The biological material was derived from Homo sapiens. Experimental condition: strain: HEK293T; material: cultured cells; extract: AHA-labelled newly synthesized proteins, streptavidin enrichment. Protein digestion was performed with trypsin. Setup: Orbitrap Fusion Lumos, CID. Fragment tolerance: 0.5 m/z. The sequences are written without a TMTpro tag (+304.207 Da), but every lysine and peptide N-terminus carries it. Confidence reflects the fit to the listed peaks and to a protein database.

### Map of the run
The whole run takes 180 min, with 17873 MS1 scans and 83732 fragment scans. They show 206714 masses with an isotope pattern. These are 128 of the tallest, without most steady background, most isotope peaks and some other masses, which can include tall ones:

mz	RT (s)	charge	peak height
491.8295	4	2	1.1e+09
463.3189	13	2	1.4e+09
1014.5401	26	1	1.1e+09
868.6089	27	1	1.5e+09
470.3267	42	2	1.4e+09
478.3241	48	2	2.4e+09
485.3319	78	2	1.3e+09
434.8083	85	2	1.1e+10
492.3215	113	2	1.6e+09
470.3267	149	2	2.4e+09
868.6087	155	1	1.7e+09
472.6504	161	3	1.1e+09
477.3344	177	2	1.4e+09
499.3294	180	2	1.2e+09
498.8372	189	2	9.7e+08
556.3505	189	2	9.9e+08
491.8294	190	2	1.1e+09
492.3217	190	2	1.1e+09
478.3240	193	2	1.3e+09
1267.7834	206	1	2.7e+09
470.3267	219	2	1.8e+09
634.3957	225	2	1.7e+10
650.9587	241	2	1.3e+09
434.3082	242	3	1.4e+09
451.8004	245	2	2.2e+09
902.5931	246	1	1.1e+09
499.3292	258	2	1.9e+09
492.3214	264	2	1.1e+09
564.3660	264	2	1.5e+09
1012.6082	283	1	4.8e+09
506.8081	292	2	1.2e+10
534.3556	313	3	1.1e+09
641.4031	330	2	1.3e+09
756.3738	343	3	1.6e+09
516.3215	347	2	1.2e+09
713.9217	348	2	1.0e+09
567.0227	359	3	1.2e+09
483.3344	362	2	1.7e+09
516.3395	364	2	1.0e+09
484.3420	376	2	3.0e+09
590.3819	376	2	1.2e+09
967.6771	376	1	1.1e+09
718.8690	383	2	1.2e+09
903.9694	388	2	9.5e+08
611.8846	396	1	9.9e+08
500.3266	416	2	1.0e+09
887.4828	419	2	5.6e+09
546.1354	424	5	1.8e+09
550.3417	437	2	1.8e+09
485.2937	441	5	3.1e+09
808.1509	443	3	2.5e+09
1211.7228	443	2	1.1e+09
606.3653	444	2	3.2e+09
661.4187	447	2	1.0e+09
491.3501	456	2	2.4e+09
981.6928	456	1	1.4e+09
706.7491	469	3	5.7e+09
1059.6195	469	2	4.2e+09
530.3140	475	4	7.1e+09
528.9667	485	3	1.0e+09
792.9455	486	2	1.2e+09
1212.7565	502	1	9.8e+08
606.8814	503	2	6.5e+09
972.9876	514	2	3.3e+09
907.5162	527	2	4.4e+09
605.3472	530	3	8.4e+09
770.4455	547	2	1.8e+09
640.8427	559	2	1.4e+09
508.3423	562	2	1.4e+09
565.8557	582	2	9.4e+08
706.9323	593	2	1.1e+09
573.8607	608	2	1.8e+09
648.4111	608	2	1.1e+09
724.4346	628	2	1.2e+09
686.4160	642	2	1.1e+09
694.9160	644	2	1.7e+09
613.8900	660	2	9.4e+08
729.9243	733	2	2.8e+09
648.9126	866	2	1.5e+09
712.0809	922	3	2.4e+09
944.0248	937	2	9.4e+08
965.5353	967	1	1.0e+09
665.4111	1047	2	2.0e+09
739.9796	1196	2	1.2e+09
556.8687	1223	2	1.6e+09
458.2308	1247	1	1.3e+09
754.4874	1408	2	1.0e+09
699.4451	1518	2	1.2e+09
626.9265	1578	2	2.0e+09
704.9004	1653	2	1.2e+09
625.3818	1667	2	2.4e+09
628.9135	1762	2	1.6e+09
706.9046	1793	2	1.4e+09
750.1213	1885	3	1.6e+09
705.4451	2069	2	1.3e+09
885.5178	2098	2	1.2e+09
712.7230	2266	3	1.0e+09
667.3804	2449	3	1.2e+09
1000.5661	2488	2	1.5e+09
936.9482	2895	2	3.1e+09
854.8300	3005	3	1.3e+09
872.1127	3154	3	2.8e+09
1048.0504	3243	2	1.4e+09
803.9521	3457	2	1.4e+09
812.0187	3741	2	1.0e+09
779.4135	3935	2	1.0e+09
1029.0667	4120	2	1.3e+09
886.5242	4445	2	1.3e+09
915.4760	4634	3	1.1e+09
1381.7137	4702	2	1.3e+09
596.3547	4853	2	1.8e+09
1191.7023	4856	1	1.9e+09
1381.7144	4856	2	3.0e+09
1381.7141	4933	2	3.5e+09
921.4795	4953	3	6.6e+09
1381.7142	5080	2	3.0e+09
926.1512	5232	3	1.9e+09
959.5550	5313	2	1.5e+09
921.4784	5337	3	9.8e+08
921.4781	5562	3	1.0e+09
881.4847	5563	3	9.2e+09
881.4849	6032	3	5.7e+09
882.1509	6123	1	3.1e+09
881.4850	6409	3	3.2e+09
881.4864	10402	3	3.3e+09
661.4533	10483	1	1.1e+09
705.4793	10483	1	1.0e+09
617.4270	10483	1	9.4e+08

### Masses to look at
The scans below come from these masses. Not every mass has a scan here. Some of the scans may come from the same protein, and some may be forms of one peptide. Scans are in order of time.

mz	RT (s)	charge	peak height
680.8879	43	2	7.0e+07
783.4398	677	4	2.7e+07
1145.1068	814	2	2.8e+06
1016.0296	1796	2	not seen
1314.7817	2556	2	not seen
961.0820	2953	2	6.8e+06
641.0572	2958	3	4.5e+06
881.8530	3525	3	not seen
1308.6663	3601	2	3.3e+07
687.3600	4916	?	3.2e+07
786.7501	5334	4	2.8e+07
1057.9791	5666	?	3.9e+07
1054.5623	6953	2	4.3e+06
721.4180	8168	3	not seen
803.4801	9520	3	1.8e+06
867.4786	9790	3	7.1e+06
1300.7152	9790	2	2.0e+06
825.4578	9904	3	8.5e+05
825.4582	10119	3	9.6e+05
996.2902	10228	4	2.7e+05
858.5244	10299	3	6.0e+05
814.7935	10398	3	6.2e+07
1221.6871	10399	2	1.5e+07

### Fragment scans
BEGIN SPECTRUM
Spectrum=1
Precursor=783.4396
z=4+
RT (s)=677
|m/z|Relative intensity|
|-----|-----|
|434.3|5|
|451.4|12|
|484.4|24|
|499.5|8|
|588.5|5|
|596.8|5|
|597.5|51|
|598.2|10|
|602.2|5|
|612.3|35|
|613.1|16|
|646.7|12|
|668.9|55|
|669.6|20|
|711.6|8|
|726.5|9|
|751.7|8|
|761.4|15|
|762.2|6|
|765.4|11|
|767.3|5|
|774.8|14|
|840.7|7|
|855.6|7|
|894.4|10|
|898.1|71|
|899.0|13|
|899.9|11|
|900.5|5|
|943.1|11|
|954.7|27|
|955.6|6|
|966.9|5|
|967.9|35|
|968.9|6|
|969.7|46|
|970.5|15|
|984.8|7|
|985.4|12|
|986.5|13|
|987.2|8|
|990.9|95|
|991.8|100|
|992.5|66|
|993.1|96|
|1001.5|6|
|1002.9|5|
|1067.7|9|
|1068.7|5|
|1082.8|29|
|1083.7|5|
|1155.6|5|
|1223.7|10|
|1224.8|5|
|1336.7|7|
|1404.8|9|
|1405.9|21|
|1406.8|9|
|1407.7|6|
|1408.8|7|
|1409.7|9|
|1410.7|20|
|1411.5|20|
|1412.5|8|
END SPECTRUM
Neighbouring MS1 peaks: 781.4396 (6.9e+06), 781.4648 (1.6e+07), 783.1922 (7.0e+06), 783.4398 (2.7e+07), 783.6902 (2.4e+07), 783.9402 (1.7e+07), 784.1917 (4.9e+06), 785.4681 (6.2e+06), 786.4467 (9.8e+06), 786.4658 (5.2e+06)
Ions assigned:
451.4  y1
484.4  b3++
499.5  y3++
597.5  b5++
612.3  y5++
646.7  y11+++
668.9  y6++
711.6  b7++
726.5  y7++
840.7  b9++
855.6  y9++
898.1  b10++
954.7  b11++
969.7  y11++
1067.7  b13++
1082.8  y13++
1223.7  y5
1224.8  y5 isotope
1336.7  y6
1404.8  b7-NH3
Best hit: ETKPEPMEEDLPENKK [firm]
From: Stress-induced-phosphoprotein 1 (STIP1, P31948)

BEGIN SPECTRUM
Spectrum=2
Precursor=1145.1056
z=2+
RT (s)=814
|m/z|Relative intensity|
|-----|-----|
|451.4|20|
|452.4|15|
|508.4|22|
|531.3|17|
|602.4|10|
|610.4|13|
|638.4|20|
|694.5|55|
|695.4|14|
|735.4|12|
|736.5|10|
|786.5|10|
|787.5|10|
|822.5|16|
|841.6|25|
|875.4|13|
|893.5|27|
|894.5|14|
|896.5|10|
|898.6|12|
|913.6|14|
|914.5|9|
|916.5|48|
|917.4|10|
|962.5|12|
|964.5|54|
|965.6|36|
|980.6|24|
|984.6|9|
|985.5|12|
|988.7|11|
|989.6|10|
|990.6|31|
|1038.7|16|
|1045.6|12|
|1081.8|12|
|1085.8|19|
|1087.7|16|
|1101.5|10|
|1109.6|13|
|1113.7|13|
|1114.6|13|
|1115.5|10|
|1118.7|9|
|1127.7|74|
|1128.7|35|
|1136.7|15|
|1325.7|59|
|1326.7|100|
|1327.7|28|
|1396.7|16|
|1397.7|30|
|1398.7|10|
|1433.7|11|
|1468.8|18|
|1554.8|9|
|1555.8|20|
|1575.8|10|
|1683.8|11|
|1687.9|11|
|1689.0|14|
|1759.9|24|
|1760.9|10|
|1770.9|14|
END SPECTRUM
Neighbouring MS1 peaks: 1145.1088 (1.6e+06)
Ions assigned:
531.3  y5
602.4  y6
735.4  b6
786.5  y8
822.5  b7
875.4  b8-H2O
893.5  b8
894.5  b8 isotope
964.5  b9
965.6  b9 isotope
1114.6  b11-H2O
1115.5  b11-H2O isotope
1325.7  y15
1396.7  y16
1554.8  y18
1687.9  b18
1689.0  b18 isotope
Best hit: SGASGASAAPAASAAAALAPSATR [good]
From: Centromere protein V (CENPV, Q7Z7K6)

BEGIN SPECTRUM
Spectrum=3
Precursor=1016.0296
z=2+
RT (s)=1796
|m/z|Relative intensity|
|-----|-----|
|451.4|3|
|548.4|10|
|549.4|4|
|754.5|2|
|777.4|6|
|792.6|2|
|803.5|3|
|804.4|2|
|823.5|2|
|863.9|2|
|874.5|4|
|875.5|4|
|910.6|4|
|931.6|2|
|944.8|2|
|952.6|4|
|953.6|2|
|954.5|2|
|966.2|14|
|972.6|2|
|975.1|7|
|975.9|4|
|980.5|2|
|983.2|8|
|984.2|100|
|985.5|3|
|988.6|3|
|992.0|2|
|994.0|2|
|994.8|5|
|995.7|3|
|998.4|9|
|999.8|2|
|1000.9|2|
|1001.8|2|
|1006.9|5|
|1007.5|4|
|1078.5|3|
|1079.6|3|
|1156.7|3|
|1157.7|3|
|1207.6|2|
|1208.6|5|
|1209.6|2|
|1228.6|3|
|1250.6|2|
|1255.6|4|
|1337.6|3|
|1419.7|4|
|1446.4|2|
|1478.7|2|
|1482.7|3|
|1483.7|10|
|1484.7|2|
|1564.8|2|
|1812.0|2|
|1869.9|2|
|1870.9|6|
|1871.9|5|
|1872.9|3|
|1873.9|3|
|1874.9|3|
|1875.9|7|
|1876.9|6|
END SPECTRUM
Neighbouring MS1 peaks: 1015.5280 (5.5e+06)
Ions assigned:
451.4  y1
548.4  y2
549.4  y2 isotope
803.5  b4
823.5  y4
874.5  b5
931.6  b6
952.6  y5
953.6  y5 isotope
1078.5  b7
1079.6  b7 isotope
1156.7  y7
1207.6  b8
1482.7  b10
Best hit: TFSYAGFEM(ox)QPK via the M+1 peak [fair]
From: T-complex protein 1 subunit eta (CCT7, Q99832), if the peptide is right

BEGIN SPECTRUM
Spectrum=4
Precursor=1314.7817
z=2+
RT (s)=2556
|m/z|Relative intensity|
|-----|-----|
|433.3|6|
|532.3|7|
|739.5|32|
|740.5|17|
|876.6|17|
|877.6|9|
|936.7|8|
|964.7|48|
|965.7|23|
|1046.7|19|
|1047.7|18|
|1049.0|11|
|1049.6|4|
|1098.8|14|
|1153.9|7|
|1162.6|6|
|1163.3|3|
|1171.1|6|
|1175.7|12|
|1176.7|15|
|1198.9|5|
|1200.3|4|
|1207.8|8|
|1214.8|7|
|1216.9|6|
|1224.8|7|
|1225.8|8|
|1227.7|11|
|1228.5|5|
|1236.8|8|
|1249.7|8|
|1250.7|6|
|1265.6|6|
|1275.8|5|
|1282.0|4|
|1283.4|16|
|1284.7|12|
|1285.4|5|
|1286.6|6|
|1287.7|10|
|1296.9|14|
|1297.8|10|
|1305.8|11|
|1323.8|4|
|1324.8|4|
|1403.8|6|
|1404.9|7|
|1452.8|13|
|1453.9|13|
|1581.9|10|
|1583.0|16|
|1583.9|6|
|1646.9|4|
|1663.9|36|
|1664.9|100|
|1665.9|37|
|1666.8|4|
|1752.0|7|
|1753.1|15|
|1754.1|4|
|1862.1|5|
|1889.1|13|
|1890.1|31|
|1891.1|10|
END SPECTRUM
Ions assigned:
433.3  b1
532.3  b2
739.5  y6
740.5  y6 isotope
876.6  y7
877.6  y7 isotope
936.7  a3
964.7  b3
965.7  b3 isotope
1046.7  y9
1175.7  y10
1207.8  b5-NH3
1224.8  b5
1287.7  y11-NH3
1323.8  b6
1324.8  b6 isotope
1403.8  y12
1452.8  b7
1453.9  b7 isotope
1581.9  b8
1646.9  y14-NH3
1663.9  y14
1752.0  b10
1889.1  b11
Best hit: QVKPYVEEGLHPQIIIR via the M+1 peak [good]
From: T-complex protein 1 subunit eta (CCT7, Q99832)

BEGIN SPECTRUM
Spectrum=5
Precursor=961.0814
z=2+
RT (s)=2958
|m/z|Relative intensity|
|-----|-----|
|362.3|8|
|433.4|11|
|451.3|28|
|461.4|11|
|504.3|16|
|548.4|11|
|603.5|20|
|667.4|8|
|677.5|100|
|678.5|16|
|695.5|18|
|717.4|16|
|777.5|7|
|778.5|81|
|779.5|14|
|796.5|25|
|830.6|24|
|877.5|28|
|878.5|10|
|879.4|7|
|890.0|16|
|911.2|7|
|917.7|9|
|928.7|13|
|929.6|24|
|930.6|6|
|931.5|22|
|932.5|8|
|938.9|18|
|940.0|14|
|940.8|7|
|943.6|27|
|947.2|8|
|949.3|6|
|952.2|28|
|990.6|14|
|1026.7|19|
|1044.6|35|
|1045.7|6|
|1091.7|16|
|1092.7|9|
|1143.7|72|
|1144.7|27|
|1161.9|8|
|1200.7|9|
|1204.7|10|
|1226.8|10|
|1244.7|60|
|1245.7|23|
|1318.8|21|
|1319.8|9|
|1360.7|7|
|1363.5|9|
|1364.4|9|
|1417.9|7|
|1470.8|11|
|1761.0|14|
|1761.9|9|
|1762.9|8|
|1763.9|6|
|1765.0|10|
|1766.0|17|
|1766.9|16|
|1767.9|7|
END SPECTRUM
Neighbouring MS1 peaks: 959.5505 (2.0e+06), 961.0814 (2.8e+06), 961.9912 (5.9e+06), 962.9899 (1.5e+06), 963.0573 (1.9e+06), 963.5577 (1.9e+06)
Ions assigned:
362.3  b1
433.4  b2 or y1-H2O
451.3  y1
504.3  b3
603.5  b4
677.5  y3
678.5  y3 isotope
717.4  b5
778.5  y4
779.5  y4 isotope
830.6  b6
877.5  y5
878.5  y5 isotope
931.5  b7
932.5  b7 isotope
952.2  precursor-H2O++
990.6  y6
1026.7  b8-H2O
1044.6  b8
1045.7  b8 isotope
1091.7  y7
1092.7  y7 isotope
1143.7  b9
1144.7  b9 isotope
1204.7  y8
1226.8  b10-H2O
1244.7  b10
1245.7  b10 isotope
1318.8  y9
1319.8  y9 isotope
1417.9  y10
Best hit: GAAVNLTLVTPEK [firm]
From: Mitochondrial glutamate carrier 1 (SLC25A22, Q9H936) (or a close relative)

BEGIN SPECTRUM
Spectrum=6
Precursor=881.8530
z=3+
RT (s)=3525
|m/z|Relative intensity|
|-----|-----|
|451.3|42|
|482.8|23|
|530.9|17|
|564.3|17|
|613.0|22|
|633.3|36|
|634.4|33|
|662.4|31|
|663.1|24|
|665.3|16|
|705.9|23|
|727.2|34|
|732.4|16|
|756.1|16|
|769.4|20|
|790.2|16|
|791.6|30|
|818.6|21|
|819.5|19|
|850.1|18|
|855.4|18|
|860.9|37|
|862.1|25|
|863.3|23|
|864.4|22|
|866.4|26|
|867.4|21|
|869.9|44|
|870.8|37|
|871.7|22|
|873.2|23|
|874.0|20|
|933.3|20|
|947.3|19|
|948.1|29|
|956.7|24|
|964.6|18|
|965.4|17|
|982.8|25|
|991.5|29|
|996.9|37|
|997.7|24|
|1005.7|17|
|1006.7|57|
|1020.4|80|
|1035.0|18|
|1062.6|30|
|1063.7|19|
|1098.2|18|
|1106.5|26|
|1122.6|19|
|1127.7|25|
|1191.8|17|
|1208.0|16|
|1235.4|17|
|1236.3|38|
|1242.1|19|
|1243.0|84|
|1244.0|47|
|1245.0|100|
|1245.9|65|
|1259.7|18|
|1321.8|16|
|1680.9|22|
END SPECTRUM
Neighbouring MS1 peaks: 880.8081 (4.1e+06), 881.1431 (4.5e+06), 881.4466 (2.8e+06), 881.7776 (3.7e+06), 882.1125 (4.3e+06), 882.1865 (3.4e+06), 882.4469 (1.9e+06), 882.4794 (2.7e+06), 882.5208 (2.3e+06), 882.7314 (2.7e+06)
Ions assigned:
482.8  b3++
613.0  b5++
662.4  b6++
727.2  b7++
791.6  b8++
964.6  b3
1005.7  y8
1062.6  y9
1063.7  y9 isotope
1106.5  y16++
1122.6  b14++
1191.8  y10
1235.4  b16++
Best hit: QVKPYVEEGLH(ox)PQIIIR [fair]
From: T-complex protein 1 subunit eta (CCT7, Q99832), if the peptide is right

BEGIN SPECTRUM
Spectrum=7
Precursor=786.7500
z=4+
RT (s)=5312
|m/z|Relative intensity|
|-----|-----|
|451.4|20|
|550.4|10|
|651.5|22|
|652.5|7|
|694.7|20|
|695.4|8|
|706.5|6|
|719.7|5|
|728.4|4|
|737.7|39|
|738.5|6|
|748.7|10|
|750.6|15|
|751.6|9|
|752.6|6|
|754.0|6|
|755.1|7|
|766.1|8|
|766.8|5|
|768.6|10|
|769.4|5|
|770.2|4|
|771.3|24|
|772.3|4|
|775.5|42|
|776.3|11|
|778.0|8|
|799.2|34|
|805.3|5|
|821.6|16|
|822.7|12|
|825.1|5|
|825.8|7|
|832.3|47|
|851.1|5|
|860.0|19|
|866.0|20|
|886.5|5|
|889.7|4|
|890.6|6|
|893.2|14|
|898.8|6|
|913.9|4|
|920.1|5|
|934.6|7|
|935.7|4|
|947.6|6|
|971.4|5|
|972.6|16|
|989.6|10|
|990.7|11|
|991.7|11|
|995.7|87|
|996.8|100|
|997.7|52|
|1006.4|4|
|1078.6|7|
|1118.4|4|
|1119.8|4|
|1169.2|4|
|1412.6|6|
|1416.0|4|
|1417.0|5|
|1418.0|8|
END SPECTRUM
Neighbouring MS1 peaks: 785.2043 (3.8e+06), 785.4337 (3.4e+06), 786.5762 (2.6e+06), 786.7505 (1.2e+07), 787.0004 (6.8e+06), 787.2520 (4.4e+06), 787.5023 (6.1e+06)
Ions assigned:
451.4  y1
550.4  y2
651.5  y3
652.5  y3 isotope
694.7  b11+++
706.5  b4
737.7  b12+++
748.7  y8++
750.6  y4
751.6  y4 isotope
768.6  b9++
775.5  b13+++
799.2  b14+++
805.3  y9++
821.6  y5
825.1  b10++
832.3  b15+++
866.0  b16+++
890.6  b6
934.6  y6
935.7  y6 isotope
972.6  b7-NH3
989.6  b7
Best hit: TATQLAVNKIKEIAVTVK [firm]
From: T-complex protein 1 subunit eta (CCT7, Q99832)

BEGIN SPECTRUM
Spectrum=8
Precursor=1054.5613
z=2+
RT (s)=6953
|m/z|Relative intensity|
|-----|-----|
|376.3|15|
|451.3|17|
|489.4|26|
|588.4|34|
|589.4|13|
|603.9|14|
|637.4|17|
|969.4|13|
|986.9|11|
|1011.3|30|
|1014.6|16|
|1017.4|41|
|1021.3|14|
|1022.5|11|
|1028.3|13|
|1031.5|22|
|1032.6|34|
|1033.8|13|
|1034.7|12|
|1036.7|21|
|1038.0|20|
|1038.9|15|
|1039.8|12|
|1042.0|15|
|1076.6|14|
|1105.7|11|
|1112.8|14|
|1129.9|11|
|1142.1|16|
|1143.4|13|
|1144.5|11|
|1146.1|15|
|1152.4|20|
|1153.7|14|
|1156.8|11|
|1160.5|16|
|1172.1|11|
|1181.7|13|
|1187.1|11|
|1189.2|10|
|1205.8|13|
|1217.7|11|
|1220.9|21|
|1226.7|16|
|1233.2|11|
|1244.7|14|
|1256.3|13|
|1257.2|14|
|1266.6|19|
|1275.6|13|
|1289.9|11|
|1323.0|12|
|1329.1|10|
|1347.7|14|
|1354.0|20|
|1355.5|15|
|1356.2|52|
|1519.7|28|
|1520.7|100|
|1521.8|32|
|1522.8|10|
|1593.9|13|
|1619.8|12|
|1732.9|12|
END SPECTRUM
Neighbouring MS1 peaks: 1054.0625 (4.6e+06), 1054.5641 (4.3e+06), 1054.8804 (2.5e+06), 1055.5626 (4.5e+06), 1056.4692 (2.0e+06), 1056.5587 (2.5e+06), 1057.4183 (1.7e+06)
Ions assigned:
376.3  b1
489.4  b2
588.4  b3
589.4  b3 isotope
1031.5  y10
1076.6  b7
1275.6  y12
1519.7  y14
Best hit: ALVPFEDLFGQAPGGER via the M+1 peak [good]; alternatively ALVPFEDLFGQ(deam)APGGER [speculative]
From: Evolutionarily conserved signaling intermediate in Toll pathway, mitochondrial (ECSIT, Q9BQ95)

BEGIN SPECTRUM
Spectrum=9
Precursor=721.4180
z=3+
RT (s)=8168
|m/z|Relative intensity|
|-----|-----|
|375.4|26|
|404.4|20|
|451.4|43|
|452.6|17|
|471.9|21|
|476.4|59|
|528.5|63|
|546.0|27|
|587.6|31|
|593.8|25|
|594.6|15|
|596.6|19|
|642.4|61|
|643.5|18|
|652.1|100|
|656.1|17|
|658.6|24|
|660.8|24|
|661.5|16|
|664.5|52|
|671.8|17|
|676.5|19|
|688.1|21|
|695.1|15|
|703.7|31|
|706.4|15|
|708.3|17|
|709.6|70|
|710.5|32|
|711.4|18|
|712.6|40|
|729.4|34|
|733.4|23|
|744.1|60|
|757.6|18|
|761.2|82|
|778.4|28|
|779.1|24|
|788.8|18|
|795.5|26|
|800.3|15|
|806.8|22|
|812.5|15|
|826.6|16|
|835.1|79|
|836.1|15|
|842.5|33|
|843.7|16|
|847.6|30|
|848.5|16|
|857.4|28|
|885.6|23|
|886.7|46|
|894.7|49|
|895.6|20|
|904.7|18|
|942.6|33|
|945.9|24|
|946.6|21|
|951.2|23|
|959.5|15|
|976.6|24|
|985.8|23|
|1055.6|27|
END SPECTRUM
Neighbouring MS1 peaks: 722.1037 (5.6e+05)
Ions assigned:
587.6  b8-H2O++
596.6  b8++
642.4  y6
643.5  y6 isotope
652.1  b9-H2O++
703.7  y13++
729.4  y7
757.6  b4
761.2  b11++
842.5  y8
843.7  y8 isotope
886.7  b14-H2O++ or b5-H2O
904.7  b5
985.8  b16-H2O++
Best hit: ILLLFGETELSPTATPR [good]
From: NFATC2-interacting protein (NFATC2IP, Q8NCF5)

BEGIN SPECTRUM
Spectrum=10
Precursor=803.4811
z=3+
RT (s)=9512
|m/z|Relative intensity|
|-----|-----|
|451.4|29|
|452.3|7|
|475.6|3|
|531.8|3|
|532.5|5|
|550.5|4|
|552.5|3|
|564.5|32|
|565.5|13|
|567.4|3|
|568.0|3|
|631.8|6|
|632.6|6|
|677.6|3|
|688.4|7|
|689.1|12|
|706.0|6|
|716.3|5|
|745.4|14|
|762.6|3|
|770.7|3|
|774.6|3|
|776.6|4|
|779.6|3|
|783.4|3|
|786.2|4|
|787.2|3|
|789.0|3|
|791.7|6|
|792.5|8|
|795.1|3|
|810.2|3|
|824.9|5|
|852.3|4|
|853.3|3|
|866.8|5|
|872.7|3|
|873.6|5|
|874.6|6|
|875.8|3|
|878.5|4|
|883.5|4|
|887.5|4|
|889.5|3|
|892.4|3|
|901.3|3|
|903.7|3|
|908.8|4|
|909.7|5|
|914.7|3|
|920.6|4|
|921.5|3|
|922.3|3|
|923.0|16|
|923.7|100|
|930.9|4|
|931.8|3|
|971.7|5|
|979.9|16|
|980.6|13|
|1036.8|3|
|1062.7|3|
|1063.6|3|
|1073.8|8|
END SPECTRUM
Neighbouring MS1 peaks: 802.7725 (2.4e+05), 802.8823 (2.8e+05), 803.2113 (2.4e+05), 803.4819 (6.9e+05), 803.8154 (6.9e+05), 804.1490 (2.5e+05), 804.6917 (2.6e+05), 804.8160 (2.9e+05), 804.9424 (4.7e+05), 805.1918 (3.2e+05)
Ions assigned:
451.4  y1
452.3  y1 isotope
564.5  y2
565.5  y2 isotope
677.6  y3
745.4  b12++
791.7  y4
878.5  b6
920.6  y5
923.0  b15++
979.9  b16++
1062.7  b8
Best hit: VSTSQAAIAELLENIIK [firm]
From: DEP domain-containing protein 1A (DEPDC1, Q5TB30)

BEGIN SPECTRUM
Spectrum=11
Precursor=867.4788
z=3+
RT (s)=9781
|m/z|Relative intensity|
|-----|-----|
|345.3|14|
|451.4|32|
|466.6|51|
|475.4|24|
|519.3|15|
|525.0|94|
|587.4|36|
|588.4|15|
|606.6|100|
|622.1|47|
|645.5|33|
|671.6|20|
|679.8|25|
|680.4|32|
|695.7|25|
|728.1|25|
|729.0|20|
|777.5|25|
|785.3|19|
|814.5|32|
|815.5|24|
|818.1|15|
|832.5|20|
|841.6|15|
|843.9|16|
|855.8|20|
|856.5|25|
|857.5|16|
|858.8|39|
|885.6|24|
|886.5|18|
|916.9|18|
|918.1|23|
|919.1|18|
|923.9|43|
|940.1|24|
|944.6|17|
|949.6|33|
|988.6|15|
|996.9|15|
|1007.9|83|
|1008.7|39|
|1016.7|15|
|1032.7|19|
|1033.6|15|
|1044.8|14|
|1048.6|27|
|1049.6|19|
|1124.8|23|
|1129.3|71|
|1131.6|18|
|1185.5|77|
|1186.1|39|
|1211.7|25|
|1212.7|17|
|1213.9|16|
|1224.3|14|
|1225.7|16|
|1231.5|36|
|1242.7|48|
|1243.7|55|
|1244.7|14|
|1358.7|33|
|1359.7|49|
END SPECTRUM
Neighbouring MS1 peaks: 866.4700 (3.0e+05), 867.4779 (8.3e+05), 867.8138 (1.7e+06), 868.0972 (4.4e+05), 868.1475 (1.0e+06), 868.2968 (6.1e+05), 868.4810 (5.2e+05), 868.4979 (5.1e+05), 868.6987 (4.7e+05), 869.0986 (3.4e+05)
Ions assigned:
345.3  y3
519.3  b2
587.4  y5
622.1  y11++
695.7  y12++
785.3  b11++
814.5  y7
832.5  b5-H2O
858.8  b12++
885.6  y8
949.6  b6
1007.9  b15++
1032.7  y9
1033.6  y9 isotope
1048.6  b7
1049.6  b7 isotope
1185.5  b18++
1211.7  b8
1212.7  b8 isotope
1225.7  y11-NH3
1242.7  y11
1358.7  b9
Best hit: DVPFSVVYFPLFANLNQLGR [firm]
From: Mitochondrial glutamate carrier 1 (SLC25A22, Q9H936)

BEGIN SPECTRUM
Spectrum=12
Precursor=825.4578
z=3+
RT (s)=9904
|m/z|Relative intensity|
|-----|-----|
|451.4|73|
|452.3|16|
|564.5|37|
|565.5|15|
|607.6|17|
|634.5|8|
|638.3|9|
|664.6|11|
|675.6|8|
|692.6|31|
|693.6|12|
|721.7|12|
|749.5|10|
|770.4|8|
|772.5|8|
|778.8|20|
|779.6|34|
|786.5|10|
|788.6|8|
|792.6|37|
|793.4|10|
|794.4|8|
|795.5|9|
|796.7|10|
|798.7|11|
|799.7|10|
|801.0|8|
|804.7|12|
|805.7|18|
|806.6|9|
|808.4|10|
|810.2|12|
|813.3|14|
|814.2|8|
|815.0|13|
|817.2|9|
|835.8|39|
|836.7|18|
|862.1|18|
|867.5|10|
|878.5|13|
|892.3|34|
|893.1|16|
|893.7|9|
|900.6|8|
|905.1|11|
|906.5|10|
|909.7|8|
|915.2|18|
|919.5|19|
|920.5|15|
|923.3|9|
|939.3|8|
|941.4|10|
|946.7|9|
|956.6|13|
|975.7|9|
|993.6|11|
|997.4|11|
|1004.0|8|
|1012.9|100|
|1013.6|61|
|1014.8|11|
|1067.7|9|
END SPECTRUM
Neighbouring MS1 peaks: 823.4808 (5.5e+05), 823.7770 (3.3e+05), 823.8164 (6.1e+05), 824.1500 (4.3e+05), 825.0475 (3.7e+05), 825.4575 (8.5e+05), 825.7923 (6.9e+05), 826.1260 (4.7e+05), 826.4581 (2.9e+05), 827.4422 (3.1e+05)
Ions assigned:
451.4  y1
452.3  y1 isotope
564.5  y2
565.5  y2 isotope
607.6  b8++
634.5  b3
692.6  y3
693.6  y3 isotope
721.7  b10++
749.5  b4
778.8  y10++ or b11++
805.7  y4
806.6  y4 isotope
835.8  b12++
892.3  b13++
900.6  y5-H2O
919.5  b6
1012.9  b15++
Best hit: MVVDAVM(ox)M(ox)LDDLLQLK [speculative]; alternatively M(ox)VVDAVMM(ox)LDDLLQLK [speculative]; alternatively M(ox)VVDAVM(ox)MLDDLLQLK [speculative]
From: T-complex protein 1 subunit eta (CCT7, Q99832)

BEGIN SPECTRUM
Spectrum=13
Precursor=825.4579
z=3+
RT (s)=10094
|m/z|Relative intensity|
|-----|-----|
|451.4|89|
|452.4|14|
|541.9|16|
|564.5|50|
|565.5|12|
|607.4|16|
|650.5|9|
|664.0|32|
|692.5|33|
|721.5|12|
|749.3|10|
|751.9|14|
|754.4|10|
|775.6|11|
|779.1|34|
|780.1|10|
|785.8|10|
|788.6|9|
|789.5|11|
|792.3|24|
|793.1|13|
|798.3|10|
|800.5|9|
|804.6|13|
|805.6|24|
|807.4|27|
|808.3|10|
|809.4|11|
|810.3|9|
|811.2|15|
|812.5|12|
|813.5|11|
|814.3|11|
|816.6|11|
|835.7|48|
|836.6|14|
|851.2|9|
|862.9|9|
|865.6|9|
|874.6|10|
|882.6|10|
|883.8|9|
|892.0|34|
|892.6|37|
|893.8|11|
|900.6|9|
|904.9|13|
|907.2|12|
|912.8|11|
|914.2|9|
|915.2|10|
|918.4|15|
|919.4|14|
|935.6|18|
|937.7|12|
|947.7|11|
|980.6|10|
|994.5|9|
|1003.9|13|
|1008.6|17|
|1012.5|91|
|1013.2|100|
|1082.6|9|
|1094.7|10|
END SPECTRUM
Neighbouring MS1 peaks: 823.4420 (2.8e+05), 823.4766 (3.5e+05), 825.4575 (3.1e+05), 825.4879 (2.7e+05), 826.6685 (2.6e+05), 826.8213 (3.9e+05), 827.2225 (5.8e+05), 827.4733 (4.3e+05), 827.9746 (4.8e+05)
Ions assigned:
451.4  y1
564.5  y2
565.5  y2 isotope
607.4  b8++
650.5  b3
664.0  b9++
692.5  y3
721.5  b10++
779.1  b11++
788.6  y4-NH3
805.6  y4
835.7  b12++
892.0  b13++
935.6  b6
1012.5  b15++ or y15++
1082.6  b7
Best hit: M(ox)VVDAVM(ox)MLDDLLQLK [fair]; alternatively MVVDAVM(ox)M(ox)LDDLLQLK [speculative]; alternatively M(ox)VVDAVMM(ox)LDDLLQLK [speculative]
From: T-complex protein 1 subunit eta (CCT7, Q99832)

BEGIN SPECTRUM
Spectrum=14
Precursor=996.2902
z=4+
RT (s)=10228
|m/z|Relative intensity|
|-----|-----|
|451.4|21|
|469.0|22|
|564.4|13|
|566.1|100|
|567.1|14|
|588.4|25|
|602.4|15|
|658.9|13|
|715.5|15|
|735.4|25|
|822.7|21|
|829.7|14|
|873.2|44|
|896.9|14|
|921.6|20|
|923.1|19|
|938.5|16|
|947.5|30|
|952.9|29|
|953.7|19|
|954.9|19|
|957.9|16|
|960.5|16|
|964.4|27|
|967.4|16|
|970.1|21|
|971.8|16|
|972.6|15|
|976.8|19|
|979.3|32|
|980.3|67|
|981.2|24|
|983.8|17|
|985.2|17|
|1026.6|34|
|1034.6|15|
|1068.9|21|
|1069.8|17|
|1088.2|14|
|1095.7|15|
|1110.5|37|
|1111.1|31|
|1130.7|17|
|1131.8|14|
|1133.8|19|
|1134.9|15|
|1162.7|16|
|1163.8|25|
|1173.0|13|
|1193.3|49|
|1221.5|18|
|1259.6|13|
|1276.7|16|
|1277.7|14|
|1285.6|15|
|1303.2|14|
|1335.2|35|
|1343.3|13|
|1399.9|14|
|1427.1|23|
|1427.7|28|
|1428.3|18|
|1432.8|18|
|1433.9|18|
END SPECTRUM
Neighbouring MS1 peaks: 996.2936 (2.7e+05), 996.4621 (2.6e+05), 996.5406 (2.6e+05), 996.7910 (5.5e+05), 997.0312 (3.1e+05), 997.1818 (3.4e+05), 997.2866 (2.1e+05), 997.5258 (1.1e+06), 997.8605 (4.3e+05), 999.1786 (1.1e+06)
Ions assigned:
451.4  y1
469.0  y6++
566.1  y8++
1130.7  y8
1131.8  y8 isotope
1163.8  b8
1276.7  b9
1277.7  b9 isotope
1427.1  b24++
1432.8  b11
1433.9  b11 isotope
Best hit: IMTTLSVLLGVDLGSMDEEEEIATPPPPPPPK [tentative]
From: Stress-induced-phosphoprotein 1 (STIP1, P31948), if the peptide is right

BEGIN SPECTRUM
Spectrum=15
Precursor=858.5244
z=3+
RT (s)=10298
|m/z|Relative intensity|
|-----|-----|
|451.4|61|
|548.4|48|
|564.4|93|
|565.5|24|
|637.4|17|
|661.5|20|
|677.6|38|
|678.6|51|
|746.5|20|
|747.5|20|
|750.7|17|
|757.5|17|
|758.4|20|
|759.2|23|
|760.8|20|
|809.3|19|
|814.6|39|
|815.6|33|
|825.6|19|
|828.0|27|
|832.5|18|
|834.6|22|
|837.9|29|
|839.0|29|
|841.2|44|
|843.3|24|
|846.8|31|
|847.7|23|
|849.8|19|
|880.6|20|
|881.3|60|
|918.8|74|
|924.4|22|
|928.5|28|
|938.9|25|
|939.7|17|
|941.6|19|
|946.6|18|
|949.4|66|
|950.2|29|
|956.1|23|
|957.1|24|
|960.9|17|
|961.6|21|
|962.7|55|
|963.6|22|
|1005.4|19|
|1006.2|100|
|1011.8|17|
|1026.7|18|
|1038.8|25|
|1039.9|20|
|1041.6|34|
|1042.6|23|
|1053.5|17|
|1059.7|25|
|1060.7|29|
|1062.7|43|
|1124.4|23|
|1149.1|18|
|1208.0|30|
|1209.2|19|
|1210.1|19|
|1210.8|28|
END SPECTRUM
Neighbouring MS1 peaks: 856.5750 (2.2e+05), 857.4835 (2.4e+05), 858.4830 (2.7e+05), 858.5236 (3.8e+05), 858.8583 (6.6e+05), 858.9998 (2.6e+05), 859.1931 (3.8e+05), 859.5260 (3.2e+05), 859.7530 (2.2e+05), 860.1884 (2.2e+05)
Ions assigned:
451.4  y1
564.4  y2
565.5  y2 isotope
677.6  y3
746.5  b4
750.7  b11++
814.6  y4
880.6  b13++
946.6  b6
949.4  b14++
961.6  y5
1059.7  b7
Best hit: NLTILSLPEDVLFHILK [firm]
From: Cyclin-F (CCNF, P41002)

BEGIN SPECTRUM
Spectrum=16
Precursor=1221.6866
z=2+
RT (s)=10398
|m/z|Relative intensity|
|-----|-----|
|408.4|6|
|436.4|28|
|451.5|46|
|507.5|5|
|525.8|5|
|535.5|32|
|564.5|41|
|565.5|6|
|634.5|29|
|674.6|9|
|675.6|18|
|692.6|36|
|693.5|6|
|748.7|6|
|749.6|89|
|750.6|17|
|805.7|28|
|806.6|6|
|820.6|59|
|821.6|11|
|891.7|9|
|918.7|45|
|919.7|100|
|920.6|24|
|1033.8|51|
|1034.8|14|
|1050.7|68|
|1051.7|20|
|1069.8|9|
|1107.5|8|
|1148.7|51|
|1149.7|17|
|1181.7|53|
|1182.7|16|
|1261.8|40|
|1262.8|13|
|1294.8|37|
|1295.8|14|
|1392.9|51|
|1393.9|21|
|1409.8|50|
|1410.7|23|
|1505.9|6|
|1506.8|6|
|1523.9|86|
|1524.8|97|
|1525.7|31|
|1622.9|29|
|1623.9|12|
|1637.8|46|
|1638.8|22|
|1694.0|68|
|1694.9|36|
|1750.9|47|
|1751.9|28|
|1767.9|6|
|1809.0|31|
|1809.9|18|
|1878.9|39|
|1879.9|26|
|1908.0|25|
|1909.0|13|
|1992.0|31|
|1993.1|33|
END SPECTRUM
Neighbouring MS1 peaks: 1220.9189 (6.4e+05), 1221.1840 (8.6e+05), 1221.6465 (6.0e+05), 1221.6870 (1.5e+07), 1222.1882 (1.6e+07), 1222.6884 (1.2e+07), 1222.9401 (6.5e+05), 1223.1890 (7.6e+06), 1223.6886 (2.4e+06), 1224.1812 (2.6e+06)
Ions assigned:
408.4  a1
436.4  b1
451.5  y1
507.5  a2
535.5  b2
564.5  y2
565.5  y2 isotope
634.5  b3
674.6  y3-H2O
675.6  y3-NH3
692.6  y3
693.5  y3 isotope
749.6  b4
750.6  b4 isotope
805.7  y4
806.6  y4 isotope
820.6  b5
821.6  b5 isotope
891.7  a6
918.7  y5
919.7  b6
920.6  b6 isotope
1033.8  y6
1034.8  y6 isotope
1050.7  b7
1051.7  b7 isotope
1148.7  y7
1149.7  y7 isotope
1181.7  b8
1182.7  b8 isotope
1261.8  y8
1262.8  y8 isotope
1294.8  b9
1295.8  b9 isotope
1392.9  y9
1393.9  y9 isotope
1409.8  b10
1410.7  b10 isotope
1505.9  y10-H2O
1506.8  b11-H2O
1523.9  y10
1524.8  b11
1525.7  b11 isotope
1622.9  y11
1623.9  y11 isotope
1637.8  b12
1638.8  b12 isotope
1694.0  y12
1694.9  y12 isotope
1750.9  b13
1751.9  b13 isotope
1809.0  y13
1809.9  y13 isotope
1878.9  b14
1879.9  b14 isotope
1908.0  y14
1909.0  y14 isotope
Best hit: MVVDAVMMLDDLLQLK [firm]
From: T-complex protein 1 subunit eta (CCT7, Q99832)

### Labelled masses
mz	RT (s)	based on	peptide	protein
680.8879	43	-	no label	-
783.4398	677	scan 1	ETKPEPMEEDLPENKK	STIP1
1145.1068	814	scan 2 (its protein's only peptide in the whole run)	SGASGASAAPAASAAAALAPSATR	CENPV (rests on one peptide)
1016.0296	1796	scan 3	TFSYAGFEM(ox)QPK via the M+1 peak (uncertain)	CCT7, if the peptide is right
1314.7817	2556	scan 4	QVKPYVEEGLHPQIIIR via the M+1 peak	CCT7
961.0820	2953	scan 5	GAAVNLTLVTPEK	SLC25A22 (or a close relative)
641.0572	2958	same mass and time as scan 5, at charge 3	GAAVNLTLVTPEK	SLC25A22 (or a close relative)
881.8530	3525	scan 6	QVKPYVEEGLH(ox)PQIIIR (uncertain)	CCT7, if the peptide is right
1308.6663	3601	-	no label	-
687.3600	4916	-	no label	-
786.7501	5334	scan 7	TATQLAVNKIKEIAVTVK	CCT7
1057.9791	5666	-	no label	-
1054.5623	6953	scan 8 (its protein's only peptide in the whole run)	ALVPFEDLFGQAPGGER via the M+1 peak	ECSIT (rests on one peptide)
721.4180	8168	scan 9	ILLLFGETELSPTATPR	NFATC2IP
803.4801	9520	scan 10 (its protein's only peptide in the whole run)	VSTSQAAIAELLENIIK	DEPDC1 (rests on one peptide)
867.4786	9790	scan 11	DVPFSVVYFPLFANLNQLGR	SLC25A22
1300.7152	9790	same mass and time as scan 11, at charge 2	DVPFSVVYFPLFANLNQLGR	SLC25A22
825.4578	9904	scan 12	MVVDAVM(ox)M(ox)LDDLLQLK (site uncertain)	CCT7
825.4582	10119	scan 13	M(ox)VVDAVM(ox)MLDDLLQLK (site uncertain)	CCT7
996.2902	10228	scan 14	IMTTLSVLLGVDLGSMDEEEEIATPPPPPPPK (uncertain)	STIP1, if the peptide is right
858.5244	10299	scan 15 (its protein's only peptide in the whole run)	NLTILSLPEDVLFHILK	CCNF (rests on one peptide)
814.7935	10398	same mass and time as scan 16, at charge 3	MVVDAVMMLDDLLQLK	CCT7
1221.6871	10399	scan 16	MVVDAVMMLDDLLQLK	CCT7

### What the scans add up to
- Scans 4, 7, 12, 13 and 16: 3 peptides of T-complex protein 1 subunit eta (CCT7, Q99832). These scans cover residues 107-123, 127-144 and 178-193 of its 543 residues. Scans 3 and 6 may belong here too.
- Scans 5 and 11: 2 peptides of Mitochondrial glutamate carrier 1 (SLC25A22, Q9H936). These scans cover residues 68-80 and 197-216 of its 323 residues. 1 of the peptides could also come from a close relative.